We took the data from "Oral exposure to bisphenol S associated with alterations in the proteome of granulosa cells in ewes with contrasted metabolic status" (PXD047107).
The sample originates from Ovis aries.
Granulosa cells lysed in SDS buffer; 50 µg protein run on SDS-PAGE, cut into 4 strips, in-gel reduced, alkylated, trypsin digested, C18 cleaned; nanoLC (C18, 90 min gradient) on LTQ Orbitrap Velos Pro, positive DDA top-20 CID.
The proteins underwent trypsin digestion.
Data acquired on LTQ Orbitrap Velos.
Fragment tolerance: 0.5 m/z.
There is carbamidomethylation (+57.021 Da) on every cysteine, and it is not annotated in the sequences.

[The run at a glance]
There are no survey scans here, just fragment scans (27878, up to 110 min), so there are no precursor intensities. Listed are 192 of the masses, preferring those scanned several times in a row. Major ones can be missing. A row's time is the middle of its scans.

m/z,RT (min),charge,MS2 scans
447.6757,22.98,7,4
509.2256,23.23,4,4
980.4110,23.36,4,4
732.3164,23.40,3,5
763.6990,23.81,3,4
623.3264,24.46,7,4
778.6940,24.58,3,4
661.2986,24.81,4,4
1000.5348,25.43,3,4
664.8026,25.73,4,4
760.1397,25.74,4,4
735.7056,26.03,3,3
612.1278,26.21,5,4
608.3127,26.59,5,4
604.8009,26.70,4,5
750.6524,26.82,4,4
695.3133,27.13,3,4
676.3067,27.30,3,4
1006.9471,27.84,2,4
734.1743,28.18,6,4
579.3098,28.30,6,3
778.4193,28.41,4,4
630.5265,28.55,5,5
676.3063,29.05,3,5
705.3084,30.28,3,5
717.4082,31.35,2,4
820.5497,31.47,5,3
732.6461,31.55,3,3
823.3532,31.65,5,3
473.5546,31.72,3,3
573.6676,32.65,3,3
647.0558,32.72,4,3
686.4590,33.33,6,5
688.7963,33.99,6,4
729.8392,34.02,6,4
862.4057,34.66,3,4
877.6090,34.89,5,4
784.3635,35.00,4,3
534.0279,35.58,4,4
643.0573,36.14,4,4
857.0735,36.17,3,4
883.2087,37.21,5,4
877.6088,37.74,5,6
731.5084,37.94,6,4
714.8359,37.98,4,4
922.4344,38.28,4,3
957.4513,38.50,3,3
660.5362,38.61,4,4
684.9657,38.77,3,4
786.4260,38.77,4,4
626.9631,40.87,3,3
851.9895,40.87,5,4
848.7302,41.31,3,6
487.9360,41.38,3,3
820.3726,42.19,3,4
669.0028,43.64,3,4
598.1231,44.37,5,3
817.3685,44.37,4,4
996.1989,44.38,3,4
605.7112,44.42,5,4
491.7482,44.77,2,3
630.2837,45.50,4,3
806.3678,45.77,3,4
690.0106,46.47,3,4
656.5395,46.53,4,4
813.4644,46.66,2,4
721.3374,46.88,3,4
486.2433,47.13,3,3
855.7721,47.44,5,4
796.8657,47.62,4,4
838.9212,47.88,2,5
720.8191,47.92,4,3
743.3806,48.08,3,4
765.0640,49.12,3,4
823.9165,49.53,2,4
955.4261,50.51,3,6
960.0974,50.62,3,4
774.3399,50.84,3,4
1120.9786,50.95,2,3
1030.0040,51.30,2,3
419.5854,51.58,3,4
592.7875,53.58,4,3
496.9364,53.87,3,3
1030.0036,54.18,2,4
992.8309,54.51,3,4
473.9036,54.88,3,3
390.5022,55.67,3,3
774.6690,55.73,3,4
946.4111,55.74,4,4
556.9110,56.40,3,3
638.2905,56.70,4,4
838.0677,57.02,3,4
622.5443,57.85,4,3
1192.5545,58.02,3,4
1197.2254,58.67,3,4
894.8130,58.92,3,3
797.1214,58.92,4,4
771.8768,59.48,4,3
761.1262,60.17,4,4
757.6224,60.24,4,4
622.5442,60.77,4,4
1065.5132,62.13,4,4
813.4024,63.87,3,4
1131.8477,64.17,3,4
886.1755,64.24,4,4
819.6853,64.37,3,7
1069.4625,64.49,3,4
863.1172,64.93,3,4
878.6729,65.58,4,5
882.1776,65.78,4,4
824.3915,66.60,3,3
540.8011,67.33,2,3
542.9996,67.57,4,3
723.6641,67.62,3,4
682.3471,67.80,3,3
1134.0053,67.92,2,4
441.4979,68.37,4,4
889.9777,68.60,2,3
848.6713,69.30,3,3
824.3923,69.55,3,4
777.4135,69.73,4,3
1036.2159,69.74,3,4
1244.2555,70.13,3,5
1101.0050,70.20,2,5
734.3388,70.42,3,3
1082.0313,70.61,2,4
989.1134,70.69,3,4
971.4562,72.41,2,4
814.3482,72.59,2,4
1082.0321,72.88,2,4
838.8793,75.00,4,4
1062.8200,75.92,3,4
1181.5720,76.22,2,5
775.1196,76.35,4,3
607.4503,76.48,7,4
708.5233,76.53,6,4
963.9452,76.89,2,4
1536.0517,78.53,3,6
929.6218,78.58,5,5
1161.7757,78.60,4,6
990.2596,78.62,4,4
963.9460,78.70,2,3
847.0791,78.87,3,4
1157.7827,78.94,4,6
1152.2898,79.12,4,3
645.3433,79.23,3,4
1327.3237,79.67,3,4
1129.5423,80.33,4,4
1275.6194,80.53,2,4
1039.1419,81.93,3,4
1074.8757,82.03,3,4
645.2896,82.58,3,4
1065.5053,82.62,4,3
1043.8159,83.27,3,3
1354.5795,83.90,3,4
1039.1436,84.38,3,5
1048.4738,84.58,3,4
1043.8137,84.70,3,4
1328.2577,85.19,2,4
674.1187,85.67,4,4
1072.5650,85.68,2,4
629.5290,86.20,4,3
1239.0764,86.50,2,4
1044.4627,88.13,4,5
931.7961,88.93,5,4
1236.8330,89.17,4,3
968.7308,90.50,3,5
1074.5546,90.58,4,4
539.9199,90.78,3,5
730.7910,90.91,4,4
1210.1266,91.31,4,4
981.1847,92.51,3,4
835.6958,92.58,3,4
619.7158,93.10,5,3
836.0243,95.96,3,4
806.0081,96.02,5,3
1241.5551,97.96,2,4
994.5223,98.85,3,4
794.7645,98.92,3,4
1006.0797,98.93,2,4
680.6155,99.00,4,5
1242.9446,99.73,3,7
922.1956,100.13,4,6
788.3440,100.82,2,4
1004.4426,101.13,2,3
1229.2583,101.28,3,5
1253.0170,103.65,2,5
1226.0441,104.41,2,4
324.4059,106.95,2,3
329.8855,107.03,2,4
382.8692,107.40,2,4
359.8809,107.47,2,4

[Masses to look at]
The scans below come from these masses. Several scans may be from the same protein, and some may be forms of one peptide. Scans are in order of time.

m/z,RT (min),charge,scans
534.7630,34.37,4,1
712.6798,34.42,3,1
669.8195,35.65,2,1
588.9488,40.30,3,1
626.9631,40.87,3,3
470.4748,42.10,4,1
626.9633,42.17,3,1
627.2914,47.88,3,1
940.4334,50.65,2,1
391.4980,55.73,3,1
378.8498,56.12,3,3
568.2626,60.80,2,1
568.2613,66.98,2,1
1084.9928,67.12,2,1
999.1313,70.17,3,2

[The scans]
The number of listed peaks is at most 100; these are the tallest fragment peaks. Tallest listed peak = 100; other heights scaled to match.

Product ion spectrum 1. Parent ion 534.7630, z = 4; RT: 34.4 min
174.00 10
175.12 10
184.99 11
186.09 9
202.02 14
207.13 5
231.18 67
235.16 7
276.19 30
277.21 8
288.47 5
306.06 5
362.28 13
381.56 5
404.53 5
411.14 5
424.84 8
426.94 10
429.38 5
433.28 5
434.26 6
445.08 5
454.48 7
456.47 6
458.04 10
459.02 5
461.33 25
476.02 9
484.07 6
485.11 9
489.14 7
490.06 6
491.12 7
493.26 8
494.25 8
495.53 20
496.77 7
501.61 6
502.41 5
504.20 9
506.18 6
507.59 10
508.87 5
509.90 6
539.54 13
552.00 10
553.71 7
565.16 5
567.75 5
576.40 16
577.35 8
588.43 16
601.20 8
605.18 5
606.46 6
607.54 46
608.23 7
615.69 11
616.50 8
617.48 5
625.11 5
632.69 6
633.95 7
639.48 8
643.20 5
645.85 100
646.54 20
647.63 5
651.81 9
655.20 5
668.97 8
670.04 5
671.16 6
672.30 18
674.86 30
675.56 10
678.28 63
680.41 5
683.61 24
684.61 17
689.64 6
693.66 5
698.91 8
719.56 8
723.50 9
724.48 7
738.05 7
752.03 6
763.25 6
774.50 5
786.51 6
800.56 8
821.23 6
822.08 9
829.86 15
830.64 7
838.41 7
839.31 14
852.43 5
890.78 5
Leading candidate: NSDGFFTHKLHEFDGKTR, almost certain, 99%
Source protein: Fibrinogen alpha chain (FGA, A0AC11E6W8)
Ions assigned: 276.19 [y2]; 461.33 [y4]; 231.18 [y4++]; 576.40 [y5]; 723.50 [y6]; 852.43 [y7]; 426.94 [y7++]; 495.53 [y8++]; 552.00 [y9++]; 539.54 [y13+++]; 607.54 [y15+++]; 645.85 [y16+++]; 674.86 [y17+++]; 202.02 [b2]; 184.99 [b2-NH3]; 504.20 [b5-NH3]; 362.28 [y6++ or y9-H2O+++]

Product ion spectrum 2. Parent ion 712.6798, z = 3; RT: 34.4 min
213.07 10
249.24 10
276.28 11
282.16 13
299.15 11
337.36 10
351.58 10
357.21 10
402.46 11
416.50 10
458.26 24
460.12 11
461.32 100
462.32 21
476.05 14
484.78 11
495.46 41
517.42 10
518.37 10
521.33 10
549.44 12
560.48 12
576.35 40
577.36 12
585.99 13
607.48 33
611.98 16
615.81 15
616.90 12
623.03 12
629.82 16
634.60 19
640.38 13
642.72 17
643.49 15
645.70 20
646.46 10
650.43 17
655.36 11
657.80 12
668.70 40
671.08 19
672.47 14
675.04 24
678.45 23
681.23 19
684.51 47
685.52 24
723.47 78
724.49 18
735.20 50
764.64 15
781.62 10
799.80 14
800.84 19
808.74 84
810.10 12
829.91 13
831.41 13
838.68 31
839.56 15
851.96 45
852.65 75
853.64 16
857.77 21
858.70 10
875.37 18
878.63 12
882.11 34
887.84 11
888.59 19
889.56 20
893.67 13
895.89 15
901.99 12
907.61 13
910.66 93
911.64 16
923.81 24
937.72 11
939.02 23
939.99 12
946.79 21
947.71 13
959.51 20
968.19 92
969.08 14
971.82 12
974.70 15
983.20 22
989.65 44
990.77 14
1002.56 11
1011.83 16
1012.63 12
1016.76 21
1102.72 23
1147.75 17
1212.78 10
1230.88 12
Same neutral mass as scan 1, at another charge and at about the same time. Shared peaks include scan 1's y2, y4, y5, y6, y7 and y8++.
Leading candidate: NSDGFFTHKLHEFDGKTR, almost certain, 99%
Source protein: Fibrinogen alpha chain (FGA, A0AC11E6W8)
Ions assigned: 276.28 [y2]; 461.32 [y4]; 576.35 [y5]; 723.47 [y6]; 852.65 [y7]; 989.65 [y8]; 495.46 [y8++]; 1102.72 [y9]; 1230.88 [y10]; 684.51 [y11++]; 735.20 [y12++]; 808.74 [y13++]; 882.11 [y14++]; 910.66 [y15++]; 968.19 [y16++]; 1011.83 [y17++]; 521.33 [b5]; 1147.75 [b10]; 838.68 [b14++]; 357.21 [b4-NH3]; 462.32 [y4 isotope]; 577.36 [y5 isotope]; 724.49 [y6 isotope]; 853.64 [y7 isotope]; 990.77 [y8 isotope]

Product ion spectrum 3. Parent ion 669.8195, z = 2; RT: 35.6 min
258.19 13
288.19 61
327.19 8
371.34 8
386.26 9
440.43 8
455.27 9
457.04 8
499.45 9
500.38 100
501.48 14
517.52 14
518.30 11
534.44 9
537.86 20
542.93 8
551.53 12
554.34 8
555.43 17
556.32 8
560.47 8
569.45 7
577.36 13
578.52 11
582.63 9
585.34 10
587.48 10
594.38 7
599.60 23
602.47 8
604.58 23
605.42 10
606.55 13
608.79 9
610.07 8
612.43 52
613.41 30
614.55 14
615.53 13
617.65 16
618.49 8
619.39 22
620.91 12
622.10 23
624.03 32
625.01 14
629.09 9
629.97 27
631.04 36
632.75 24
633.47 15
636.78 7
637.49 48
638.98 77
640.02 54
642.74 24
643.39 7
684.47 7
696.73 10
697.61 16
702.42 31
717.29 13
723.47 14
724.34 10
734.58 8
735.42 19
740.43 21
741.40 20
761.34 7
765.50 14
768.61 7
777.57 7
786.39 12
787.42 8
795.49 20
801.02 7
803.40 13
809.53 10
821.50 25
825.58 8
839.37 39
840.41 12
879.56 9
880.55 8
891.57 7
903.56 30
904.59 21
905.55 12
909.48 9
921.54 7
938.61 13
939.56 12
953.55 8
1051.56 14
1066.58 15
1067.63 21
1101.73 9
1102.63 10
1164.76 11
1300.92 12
Leading candidate: not identified

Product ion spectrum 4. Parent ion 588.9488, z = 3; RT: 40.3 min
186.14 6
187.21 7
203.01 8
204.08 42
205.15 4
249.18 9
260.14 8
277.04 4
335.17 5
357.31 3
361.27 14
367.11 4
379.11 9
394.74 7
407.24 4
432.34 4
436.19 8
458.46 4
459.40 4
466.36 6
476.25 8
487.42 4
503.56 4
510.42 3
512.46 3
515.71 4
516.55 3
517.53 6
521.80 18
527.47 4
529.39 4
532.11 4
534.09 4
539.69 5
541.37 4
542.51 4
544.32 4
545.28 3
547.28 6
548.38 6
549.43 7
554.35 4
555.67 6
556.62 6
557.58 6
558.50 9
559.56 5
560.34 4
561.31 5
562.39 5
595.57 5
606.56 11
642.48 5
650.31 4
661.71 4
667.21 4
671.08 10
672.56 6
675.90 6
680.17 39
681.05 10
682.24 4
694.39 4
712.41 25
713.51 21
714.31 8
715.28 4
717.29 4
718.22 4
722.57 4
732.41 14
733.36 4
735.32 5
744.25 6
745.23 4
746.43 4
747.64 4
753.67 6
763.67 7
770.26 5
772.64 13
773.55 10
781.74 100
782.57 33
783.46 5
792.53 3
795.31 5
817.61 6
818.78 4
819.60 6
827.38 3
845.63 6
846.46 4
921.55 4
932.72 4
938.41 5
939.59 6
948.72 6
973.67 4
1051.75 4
Leading candidate: SDGFFTHKLHEFDGK, almost certain, 99%
Source protein: Fibrinogen alpha chain (FGA, A0AC11E6W8)
Ions assigned: 204.08 [y2]; 466.36 [y4]; 732.41 [y6]; 606.56 [y10++]; 680.17 [y11++]; 521.80 [y13+++]; 203.01 [b2]; 260.14 [b3]; 407.24 [b4]; 671.08 [y11-H2O++]; 379.11 [a4]; 781.74 [b13++ or y13++]; 733.36 [y6 isotope]

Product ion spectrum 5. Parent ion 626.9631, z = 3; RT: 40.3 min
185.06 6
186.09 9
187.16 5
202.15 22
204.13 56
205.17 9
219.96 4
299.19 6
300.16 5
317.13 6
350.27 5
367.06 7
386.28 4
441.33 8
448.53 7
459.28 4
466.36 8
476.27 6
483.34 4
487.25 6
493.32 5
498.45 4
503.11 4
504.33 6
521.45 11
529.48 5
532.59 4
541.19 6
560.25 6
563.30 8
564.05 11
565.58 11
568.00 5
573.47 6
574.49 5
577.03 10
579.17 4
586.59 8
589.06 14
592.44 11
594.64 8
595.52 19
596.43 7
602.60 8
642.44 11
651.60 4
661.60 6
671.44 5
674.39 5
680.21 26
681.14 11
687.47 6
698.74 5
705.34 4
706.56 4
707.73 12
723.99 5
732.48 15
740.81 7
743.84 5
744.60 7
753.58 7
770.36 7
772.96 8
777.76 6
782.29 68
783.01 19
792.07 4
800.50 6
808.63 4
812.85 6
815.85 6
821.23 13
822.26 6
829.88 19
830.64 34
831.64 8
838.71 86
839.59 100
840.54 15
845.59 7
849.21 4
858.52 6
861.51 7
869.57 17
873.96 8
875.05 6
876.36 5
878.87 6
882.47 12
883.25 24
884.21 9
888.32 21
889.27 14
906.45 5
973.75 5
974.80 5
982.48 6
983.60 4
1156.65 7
Relative to scan 4, this peptide measures about 114.04 Da heavier. The peaks in common include that scan's y2, y4, y6 and y11++. Shifted by that mass: that scan's b2 to 317.13 (b3 here), b4 to 521.45 (b5 here).
Leading candidate: NSDGFFTHKLHEFDGK, almost certain, 99%
Source protein: Fibrinogen alpha chain (FGA, A0AC11E6W8)
Ions assigned: 204.13 [y2]; 466.36 [y4]; 595.52 [y5]; 732.48 [y6]; 845.59 [y7]; 973.75 [y8]; 680.21 [y11++]; 753.58 [y12++]; 782.29 [y13++]; 839.59 [y14++]; 883.25 [y15++]; 202.15 [b2]; 317.13 [b3]; 521.45 [b5]; 906.45 [b8]; 707.73 [b12++]; 838.71 [b14++]; 830.64 [y14-H2O++]; 299.19 [b3-H2O]; 504.33 [b5-NH3]; 565.58 [b10-H2O++]; 596.43 [y5 isotope]

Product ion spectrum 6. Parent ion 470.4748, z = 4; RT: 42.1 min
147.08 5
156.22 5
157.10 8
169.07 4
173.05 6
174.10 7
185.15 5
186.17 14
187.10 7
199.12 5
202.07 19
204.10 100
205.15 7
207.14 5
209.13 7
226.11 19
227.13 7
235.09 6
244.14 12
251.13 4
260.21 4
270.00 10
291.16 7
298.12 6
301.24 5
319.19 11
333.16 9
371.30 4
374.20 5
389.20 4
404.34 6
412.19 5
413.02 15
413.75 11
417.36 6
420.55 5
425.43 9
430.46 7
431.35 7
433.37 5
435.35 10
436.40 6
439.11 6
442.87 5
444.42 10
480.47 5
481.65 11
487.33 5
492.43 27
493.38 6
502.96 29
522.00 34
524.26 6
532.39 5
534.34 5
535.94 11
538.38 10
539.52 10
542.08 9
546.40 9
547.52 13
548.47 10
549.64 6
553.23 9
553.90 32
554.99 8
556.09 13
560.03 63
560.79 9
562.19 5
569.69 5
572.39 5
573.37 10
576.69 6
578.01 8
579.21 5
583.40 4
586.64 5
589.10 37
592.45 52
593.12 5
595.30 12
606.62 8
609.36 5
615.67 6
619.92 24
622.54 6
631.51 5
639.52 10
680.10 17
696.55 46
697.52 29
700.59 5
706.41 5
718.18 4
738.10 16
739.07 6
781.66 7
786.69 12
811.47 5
The same neutral mass as scan 5, at another charge, but 2 min later. Shared peaks include that scan's b2, y2, y5 and y11++.
Leading candidate: NSDGFFTHKLHEFDGK, almost certain, 99%
Source protein: Fibrinogen alpha chain (FGA, A0AC11E6W8)
Ions assigned: 147.08 [y1]; 204.10 [y2]; 319.19 [y3]; 595.30 [y5]; 556.09 [y9++]; 680.10 [y11++]; 522.00 [y13+++]; 560.03 [y14+++]; 589.10 [y15+++]; 202.07 [b2]; 374.20 [b4]; 186.17 [y2-H2O]; 174.10 [a2]

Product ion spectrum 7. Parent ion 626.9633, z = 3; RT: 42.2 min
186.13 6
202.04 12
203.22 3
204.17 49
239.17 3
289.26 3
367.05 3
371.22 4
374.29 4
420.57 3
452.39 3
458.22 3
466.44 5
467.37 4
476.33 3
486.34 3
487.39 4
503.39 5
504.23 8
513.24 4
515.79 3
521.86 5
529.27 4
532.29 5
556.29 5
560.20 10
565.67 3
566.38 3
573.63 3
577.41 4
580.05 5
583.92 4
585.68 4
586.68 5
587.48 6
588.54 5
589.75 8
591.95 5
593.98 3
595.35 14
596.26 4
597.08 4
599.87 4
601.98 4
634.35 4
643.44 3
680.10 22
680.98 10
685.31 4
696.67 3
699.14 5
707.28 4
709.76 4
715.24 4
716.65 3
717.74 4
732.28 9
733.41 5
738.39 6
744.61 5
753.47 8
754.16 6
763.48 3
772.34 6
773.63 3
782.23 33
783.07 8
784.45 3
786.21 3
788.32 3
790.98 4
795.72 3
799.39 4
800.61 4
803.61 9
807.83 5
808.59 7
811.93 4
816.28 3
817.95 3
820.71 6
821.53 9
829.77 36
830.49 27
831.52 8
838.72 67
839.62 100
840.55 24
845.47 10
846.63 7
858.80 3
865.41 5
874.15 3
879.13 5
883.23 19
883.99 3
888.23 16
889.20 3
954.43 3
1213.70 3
The same precursor as scan 5, but 2 min later. Recurring here: scan 5's y5, y6, y7, y11++, y12++, y13++, y14++ and y15++.
Leading candidate: NSDGFFTHKLHEFDGK, almost certain, 99%
Source protein: Fibrinogen alpha chain (FGA, A0AC11E6W8)
Ions assigned: 204.17 [y2]; 595.35 [y5]; 732.28 [y6]; 845.47 [y7]; 487.39 [y8++]; 680.10 [y11++]; 753.47 [y12++]; 782.23 [y13++]; 839.62 [y14++]; 560.20 [y14+++]; 883.23 [y15++]; 202.04 [b2]; 838.72 [b14++]; 186.13 [y2-H2O]; 830.49 [y14-H2O++]; 504.23 [b5-NH3]; 596.26 [y5 isotope]; 733.41 [y6 isotope]; 846.63 [y7 isotope]

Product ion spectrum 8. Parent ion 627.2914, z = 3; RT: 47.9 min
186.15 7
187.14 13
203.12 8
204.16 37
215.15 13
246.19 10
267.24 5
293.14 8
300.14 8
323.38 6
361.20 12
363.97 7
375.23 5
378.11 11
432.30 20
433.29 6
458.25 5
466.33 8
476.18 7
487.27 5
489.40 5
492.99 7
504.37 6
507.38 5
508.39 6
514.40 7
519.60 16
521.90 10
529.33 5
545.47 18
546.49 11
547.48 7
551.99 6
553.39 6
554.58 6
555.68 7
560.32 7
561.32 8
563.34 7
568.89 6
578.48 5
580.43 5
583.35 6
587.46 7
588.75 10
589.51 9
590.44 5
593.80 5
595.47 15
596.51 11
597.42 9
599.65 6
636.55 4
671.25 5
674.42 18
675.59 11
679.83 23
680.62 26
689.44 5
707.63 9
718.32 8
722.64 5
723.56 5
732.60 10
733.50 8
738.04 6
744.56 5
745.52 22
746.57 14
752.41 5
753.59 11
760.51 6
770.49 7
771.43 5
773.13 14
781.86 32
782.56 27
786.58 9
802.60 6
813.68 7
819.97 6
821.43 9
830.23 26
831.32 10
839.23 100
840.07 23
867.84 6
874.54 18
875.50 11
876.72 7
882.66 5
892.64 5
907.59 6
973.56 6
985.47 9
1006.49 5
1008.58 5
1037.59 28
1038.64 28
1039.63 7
Against scan 6, the neutral mass is about 0.98 Da heavier. The peaks in common include scan 6's y2, y5 and y11++.
Leading candidate: N[Deamidated]SDGFFTHKLHEFDGK, almost certain, 98%
Source protein: Fibrinogen alpha chain (FGA, A0AC11E6W8)
Ions assigned: 204.16 [y2]; 466.33 [y4]; 595.47 [y5]; 973.56 [y8]; 487.27 [y8++]; 679.83 [y11++]; 753.59 [y12++]; 203.12 [b2]; 375.23 [b4]; 187.14 [y2-NH3]; 300.14 [b3-H2O]; 839.23 [b14++ or y14++]

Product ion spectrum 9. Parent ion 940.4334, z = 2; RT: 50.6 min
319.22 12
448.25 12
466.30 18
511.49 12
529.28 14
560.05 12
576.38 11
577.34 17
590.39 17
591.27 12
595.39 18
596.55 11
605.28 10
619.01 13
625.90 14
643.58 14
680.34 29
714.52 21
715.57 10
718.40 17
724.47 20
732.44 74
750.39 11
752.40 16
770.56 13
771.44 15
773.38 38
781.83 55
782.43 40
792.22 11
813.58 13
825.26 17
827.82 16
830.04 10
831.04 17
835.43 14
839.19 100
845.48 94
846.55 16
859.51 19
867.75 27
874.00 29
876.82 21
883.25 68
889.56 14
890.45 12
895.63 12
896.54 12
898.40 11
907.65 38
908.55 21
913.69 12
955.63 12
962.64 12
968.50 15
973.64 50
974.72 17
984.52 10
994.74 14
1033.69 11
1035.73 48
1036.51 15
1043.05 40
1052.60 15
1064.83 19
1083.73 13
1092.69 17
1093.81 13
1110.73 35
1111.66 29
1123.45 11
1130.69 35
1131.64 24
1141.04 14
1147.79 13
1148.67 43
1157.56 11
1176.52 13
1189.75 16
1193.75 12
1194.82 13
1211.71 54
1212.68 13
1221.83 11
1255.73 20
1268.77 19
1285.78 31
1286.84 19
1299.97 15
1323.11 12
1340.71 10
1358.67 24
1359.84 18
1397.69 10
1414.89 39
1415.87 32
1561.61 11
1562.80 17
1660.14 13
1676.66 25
The same neutral mass as scan 8, in a different charge state, but 3 min later. Recurring here: that scan's y4, y5 and y8.
Leading candidate: N[Deamidated]SDGFFTHKLHEFDGK, almost certain, 98%
Source protein: Fibrinogen alpha chain (FGA, A0AC11E6W8)
Ions assigned: 319.22 [y3]; 466.30 [y4]; 595.39 [y5]; 732.44 [y6]; 845.48 [y7]; 973.64 [y8]; 1110.73 [y9]; 1211.71 [y10]; 1358.67 [y11]; 1562.80 [y13]; 883.25 [y15++]; 770.56 [b7]; 907.65 [b8]; 1035.73 [b9]; 1148.67 [b10]; 1285.78 [b11]; 1414.89 [b12]; 1676.66 [b14]; 839.19 [b14++]; 577.34 [y5-H2O]; 714.52 [y6-H2O]; 955.63 [y8-H2O]; 1092.69 [y9-H2O]; 1193.75 [y10-H2O]; 752.40 [b7-H2O]; 889.56 [b8-H2O]; 1130.69 [b10-H2O]; 1268.77 [b11-NH3]; 1397.69 [b12-NH3]; 781.83 [y13++ or b13++]; 715.57 [y6-H2O isotope]; 846.55 [y7 isotope]; 908.55 [b8 isotope]; 974.72 [y8 isotope]; 1093.81 [y9-H2O isotope]; 1111.66 [y9 isotope]; 1212.68 [y10 isotope]; 1286.84 [b11 isotope]; 1359.84 [y11 isotope]; 1415.87 [b12 isotope]

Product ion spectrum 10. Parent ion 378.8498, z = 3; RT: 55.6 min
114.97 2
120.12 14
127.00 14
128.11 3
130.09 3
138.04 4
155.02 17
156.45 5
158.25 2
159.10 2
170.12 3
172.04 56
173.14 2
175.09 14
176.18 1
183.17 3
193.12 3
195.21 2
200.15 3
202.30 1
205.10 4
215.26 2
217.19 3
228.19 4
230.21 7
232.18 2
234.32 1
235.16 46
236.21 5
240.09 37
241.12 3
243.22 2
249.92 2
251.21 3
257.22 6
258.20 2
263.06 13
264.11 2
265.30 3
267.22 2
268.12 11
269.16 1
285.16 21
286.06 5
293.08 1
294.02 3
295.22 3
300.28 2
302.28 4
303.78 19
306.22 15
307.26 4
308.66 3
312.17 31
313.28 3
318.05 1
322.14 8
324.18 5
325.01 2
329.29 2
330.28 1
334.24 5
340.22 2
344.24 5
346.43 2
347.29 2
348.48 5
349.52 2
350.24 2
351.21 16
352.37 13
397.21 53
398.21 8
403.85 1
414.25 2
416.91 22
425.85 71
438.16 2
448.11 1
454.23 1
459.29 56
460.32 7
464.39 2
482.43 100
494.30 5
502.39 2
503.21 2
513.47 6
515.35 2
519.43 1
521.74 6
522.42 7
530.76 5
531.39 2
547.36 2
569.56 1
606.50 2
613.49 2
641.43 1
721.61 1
Leading candidate: GNLEDFFHR, almost certain, 99%
Source protein: Fibrinogen alpha chain (FGA, A0AC11E6W8)
Ions assigned: 175.09 [y1]; 312.17 [y2]; 459.29 [y3]; 303.78 [y4++]; 425.85 [y6++]; 482.43 [y7++]; 172.04 [b2]; 285.16 [b3]; 416.91 [y6-H2O++]; 155.02 [b2-NH3]; 268.12 [b3-NH3]; 120.12 [Imm-F]; 460.32 [y3 isotope]

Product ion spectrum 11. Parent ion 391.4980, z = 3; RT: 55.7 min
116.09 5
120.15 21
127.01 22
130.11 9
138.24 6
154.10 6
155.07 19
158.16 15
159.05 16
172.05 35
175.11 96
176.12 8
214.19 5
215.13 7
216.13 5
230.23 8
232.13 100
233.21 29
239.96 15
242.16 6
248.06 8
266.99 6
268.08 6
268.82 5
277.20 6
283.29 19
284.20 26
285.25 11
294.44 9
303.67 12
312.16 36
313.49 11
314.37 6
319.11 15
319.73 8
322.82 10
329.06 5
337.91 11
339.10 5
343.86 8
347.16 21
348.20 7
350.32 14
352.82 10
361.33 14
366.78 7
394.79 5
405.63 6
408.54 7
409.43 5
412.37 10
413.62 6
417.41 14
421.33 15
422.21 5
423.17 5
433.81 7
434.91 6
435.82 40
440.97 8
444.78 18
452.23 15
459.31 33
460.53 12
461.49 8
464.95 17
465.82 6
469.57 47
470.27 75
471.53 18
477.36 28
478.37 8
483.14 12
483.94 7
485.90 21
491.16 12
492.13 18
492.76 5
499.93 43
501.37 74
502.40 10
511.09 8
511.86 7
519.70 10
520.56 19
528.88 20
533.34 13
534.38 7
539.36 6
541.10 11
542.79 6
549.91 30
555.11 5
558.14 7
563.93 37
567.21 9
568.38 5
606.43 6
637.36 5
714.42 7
Relative to scan 10, this peptide measures about 37.94 Da heavier. Shared peaks include that scan's b2, y1, y2, y3 and y4++. Shifted by that mass, divided by the ion's charge: that scan's y6++ to 444.78, y7++ to 501.37.
Leading candidate: GNLEDFFHR plus a calcium ion in place of two protons (+37.947 Da), site not determined, highly likely, 90%
Source protein: Fibrinogen alpha chain (FGA, A0AC11E6W8)
Ions assigned: 175.11 [y1]; 312.16 [y2]; 459.31 [y3]; 606.43 [y4]; 303.67 [y4++]; 361.33 [y5++]; 444.78 [y6++]; 501.37 [y7++]; 172.05 [b2]; 452.23 [b4]; 567.21 [b5]; 284.20 [b5++]; 499.93 [b8++]; 155.07 [b2-NH3]; 120.15 [Imm-F]

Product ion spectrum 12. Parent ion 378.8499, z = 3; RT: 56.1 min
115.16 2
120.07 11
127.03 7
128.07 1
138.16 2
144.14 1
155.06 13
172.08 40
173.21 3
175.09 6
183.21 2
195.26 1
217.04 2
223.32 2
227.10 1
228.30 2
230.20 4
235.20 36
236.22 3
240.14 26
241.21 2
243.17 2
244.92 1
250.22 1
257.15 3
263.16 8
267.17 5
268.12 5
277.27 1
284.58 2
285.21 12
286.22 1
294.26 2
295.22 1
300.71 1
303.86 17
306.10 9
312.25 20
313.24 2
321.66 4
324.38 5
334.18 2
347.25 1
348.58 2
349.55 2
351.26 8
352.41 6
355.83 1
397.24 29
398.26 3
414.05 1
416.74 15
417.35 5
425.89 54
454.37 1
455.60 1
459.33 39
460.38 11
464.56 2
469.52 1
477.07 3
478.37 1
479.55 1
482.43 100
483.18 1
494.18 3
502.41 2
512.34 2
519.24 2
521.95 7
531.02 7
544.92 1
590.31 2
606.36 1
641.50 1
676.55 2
Same precursor as scan 10. Shared peaks include scan 10's b2, b3, y1, y2, y3, y4++, y6++ and y7++.
Leading candidate: GNLEDFFHR, almost certain, 99%
Source protein: Fibrinogen alpha chain (FGA, A0AC11E6W8)
Ions assigned: 175.09 [y1]; 312.25 [y2]; 459.33 [y3]; 230.20 [y3++]; 303.86 [y4++]; 425.89 [y6++]; 482.43 [y7++]; 172.08 [b2]; 285.21 [b3]; 416.74 [y6-H2O++]; 155.06 [b2-NH3]; 267.17 [b3-H2O]; 397.24 [b4-NH3]; 120.07 [Imm-F]; 398.26 [b4-NH3 isotope]; 460.38 [y3 isotope]

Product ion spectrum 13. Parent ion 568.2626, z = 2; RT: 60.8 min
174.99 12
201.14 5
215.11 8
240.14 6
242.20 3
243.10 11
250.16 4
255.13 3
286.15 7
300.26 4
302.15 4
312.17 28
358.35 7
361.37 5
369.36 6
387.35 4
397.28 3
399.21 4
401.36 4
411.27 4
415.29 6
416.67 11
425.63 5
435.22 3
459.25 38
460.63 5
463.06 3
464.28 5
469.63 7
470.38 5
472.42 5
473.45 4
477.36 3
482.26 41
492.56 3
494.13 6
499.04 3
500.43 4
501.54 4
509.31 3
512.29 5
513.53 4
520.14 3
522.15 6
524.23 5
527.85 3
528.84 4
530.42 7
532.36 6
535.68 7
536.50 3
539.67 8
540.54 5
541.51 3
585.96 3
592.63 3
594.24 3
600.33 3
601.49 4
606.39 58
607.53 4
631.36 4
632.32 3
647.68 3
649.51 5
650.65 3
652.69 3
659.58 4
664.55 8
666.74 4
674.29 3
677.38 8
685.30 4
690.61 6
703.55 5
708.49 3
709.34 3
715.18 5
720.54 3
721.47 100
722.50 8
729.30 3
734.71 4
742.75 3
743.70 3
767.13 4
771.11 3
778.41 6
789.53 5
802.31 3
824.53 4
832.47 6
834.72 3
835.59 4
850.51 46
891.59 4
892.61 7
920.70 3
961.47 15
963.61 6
Relative to scan 12, the neutral mass is about 0.98 Da heavier. Shared peaks include that scan's y1, y2, y3 and y7++.
Leading candidate: GN[Deamidated]LEDFFHR, almost certain, 99%
Source protein: Fibrinogen alpha chain (FGA, A0AC11E6W8)
Ions assigned: 174.99 [y1]; 312.17 [y2]; 459.25 [y3]; 606.39 [y4]; 721.47 [y5]; 850.51 [y6]; 963.61 [y7]; 482.26 [y7++]; 539.67 [y8++]; 286.15 [b3]; 415.29 [b4]; 530.42 [b5]; 677.38 [b6]; 824.53 [b7]; 961.47 [b8]; 832.47 [y6-H2O]; 416.67 [y6-H2O++]; 397.28 [b4-H2O]; 512.29 [b5-H2O]; 607.53 [y4 isotope]; 722.50 [y5 isotope]

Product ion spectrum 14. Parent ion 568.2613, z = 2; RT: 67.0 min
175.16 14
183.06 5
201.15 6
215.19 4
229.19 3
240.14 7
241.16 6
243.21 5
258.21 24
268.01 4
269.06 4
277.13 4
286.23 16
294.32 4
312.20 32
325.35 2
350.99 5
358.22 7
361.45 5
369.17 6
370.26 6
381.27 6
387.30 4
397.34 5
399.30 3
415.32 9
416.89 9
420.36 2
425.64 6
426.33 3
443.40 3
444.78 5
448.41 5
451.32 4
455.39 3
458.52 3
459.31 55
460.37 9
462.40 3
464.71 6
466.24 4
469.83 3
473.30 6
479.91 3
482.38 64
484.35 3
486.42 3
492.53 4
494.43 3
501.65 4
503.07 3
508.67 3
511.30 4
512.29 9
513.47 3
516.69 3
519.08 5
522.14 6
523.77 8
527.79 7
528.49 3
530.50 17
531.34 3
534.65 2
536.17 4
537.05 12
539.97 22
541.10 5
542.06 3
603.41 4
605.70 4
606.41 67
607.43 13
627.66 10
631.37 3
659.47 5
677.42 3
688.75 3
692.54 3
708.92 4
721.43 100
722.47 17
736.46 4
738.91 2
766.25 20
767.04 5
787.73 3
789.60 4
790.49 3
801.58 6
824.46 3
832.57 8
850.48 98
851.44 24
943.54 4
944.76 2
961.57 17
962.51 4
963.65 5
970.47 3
Same precursor as scan 13, but 6 min later. Recurring here: that scan's y2, y3, y4, y5, y6, y7, y7++ and y8++.
Leading candidate: GN[Deamidated]LEDFFHR, almost certain, 98%
Source protein: Fibrinogen alpha chain (FGA, A0AC11E6W8)
Ions assigned: 175.16 [y1]; 312.20 [y2]; 459.31 [y3]; 606.41 [y4]; 721.43 [y5]; 850.48 [y6]; 963.65 [y7]; 482.38 [y7++]; 539.97 [y8++]; 286.23 [b3]; 415.32 [b4]; 677.42 [b6]; 824.46 [b7]; 961.57 [b8]; 416.89 [y6-H2O++]; 397.34 [b4-H2O]; 512.29 [b5-H2O]; 943.54 [b8-H2O]; 258.21 [a3]; 460.37 [y3 isotope]; 513.47 [b5-H2O isotope]; 607.43 [y4 isotope]; 722.47 [y5 isotope]; 851.44 [y6 isotope]; 962.51 [b8 isotope]

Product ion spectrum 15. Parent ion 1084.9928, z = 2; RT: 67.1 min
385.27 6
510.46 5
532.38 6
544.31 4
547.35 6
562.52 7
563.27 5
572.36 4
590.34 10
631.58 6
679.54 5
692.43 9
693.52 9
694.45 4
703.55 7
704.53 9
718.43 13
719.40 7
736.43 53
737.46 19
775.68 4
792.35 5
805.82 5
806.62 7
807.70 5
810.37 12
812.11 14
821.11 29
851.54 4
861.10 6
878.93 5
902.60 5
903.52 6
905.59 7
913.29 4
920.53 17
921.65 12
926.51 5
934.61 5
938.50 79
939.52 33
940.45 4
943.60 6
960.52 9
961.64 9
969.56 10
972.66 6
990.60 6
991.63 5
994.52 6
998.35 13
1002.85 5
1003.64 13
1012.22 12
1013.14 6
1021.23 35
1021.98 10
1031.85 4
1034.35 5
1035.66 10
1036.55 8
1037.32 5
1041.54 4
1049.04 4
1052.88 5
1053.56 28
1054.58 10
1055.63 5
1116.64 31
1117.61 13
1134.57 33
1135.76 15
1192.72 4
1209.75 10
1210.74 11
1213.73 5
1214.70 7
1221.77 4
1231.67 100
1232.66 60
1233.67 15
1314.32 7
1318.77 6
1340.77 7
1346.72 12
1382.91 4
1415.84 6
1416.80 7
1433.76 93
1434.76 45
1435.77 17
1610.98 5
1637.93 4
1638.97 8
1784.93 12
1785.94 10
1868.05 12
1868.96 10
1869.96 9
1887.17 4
Against scan 12, the neutral mass is about 1034.44 Da heavier. Shifted by that mass, divided by the ion's charge: scan 12's y1 to 1209.75 (y10 here), y2 to 1346.72 (y11 here), y4++ to 821.11 (y13++ here).
Leading candidate: GNLEDFFHRN[Deamidated]SDGFFTHK, almost certain, 99%
Source protein: Fibrinogen alpha chain (FGA, A0AC11E6W8)
Ions assigned: 385.27 [y3]; 532.38 [y4]; 679.54 [y5]; 736.43 [y6]; 851.54 [y7]; 938.50 [y8]; 1053.56 [y9]; 1209.75 [y10]; 1346.72 [y11]; 821.11 [y13++]; 960.52 [b8]; 1116.64 [b9]; 1231.67 [b10]; 1318.77 [b11]; 1433.76 [b12]; 1637.93 [b14]; 1784.93 [b15]; 1012.22 [b17++]; 718.43 [y6-H2O]; 920.53 [y8-H2O]; 1192.72 [y10-NH3]; 812.11 [y13-H2O++]; 1213.73 [b10-H2O]; 1214.70 [b10-NH3]; 1415.84 [b12-H2O]; 1416.80 [b12-NH3]; 1868.05 [b16-H2O or y15-NH3]; 737.46 [y6 isotope]; 921.65 [y8-H2O isotope]; 939.52 [y8 isotope]; 1054.58 [y9 isotope]; 1117.61 [b9 isotope]; 1232.66 [b10 isotope]; 1434.76 [b12 isotope]; 1785.94 [b15 isotope]

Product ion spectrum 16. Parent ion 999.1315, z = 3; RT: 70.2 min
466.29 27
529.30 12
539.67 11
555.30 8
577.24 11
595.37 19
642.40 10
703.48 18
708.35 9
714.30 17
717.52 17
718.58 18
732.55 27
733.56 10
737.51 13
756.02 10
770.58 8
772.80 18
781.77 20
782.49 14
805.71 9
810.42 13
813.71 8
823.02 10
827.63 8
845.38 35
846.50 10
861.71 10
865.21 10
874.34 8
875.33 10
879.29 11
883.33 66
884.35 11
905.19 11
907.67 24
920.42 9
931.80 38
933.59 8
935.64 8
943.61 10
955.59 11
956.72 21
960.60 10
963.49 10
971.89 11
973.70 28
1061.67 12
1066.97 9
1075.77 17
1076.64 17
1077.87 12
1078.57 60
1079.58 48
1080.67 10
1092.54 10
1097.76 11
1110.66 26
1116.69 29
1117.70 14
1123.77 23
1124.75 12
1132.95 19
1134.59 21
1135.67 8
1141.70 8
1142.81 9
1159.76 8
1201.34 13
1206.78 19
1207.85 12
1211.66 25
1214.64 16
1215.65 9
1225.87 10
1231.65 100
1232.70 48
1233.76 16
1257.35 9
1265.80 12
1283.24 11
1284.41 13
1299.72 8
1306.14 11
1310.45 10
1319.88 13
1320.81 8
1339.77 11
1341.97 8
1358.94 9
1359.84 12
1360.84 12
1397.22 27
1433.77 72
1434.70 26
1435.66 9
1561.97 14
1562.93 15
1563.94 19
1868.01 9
Compared with scan 15, this peptide measures about 826.40 Da heavier. Recurring here: scan 15's b8, b9, b10 and b12. Moved by the same mass: that scan's y3 to 1211.66 (y10 here), y4 to 1358.94 (y11 here), y6 to 1562.93 (y13 here).
Leading candidate: GNLEDFFHRN[Deamidated]SDGFFTHKLHEFDGK, more likely than not, 70% / GN[Deamidated]LEDFFHRNSDGFFTHKLHEFDGK, less likely, 25%
Source protein: Fibrinogen alpha chain (FGA, A0AC11E6W8)
Ions assigned, assuming the first: 466.29 [y4]; 595.37 [y5]; 732.55 [y6]; 845.38 [y7]; 973.70 [y8]; 1110.66 [y9]; 1211.66 [y10]; 1358.94 [y11]; 1562.93 [y13]; 883.33 [y15++]; 529.30 [b5]; 960.60 [b8]; 1116.69 [b9]; 1231.65 [b10]; 1433.77 [b12]; 717.52 [b12++]; 1132.95 [b19++]; 1201.34 [b20++]; 1265.80 [b21++]; 955.59 [y8-H2O]; 1214.64 [b10-NH3]; 931.80 [b23+++ or y16-H2O++]; 733.56 [y6 isotope]; 846.50 [y7 isotope]; 1117.70 [b9 isotope]; 1215.65 [b10-NH3 isotope]; 1232.70 [b10 isotope]; 1434.70 [b12 isotope]

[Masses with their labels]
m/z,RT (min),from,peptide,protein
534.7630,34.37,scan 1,NSDGFFTHKLHEFDGKTR,FGA
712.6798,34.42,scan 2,NSDGFFTHKLHEFDGKTR,FGA
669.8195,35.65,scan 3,unlabelled,-
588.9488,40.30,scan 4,SDGFFTHKLHEFDGK,FGA
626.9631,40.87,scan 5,NSDGFFTHKLHEFDGK,FGA
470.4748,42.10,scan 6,NSDGFFTHKLHEFDGK,FGA
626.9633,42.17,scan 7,NSDGFFTHKLHEFDGK,FGA
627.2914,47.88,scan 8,N[Deamidated]SDGFFTHKLHEFDGK,FGA
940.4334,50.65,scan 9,N[Deamidated]SDGFFTHKLHEFDGK,FGA
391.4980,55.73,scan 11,GNLEDFFHR with a calcium ion in place of two protons (+37.947 Da); the site is not settled,FGA
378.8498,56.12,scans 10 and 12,GNLEDFFHR,FGA
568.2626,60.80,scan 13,GN[Deamidated]LEDFFHR,FGA
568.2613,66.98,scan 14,GN[Deamidated]LEDFFHR,FGA
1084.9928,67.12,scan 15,GNLEDFFHRN[Deamidated]SDGFFTHK,FGA
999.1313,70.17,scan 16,GNLEDFFHRN[Deamidated]SDGFFTHKLHEFDGK (site uncertain),FGA

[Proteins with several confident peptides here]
- Scans 1, 2, 4, 5, 6, 7, 8, 9, 10, 11, 12, 13, 14, 15 and 16: 6 peptides of Fibrinogen alpha chain (FGA, A0AC11E6W8). These scans cover residues 527-553 of its 864 residues.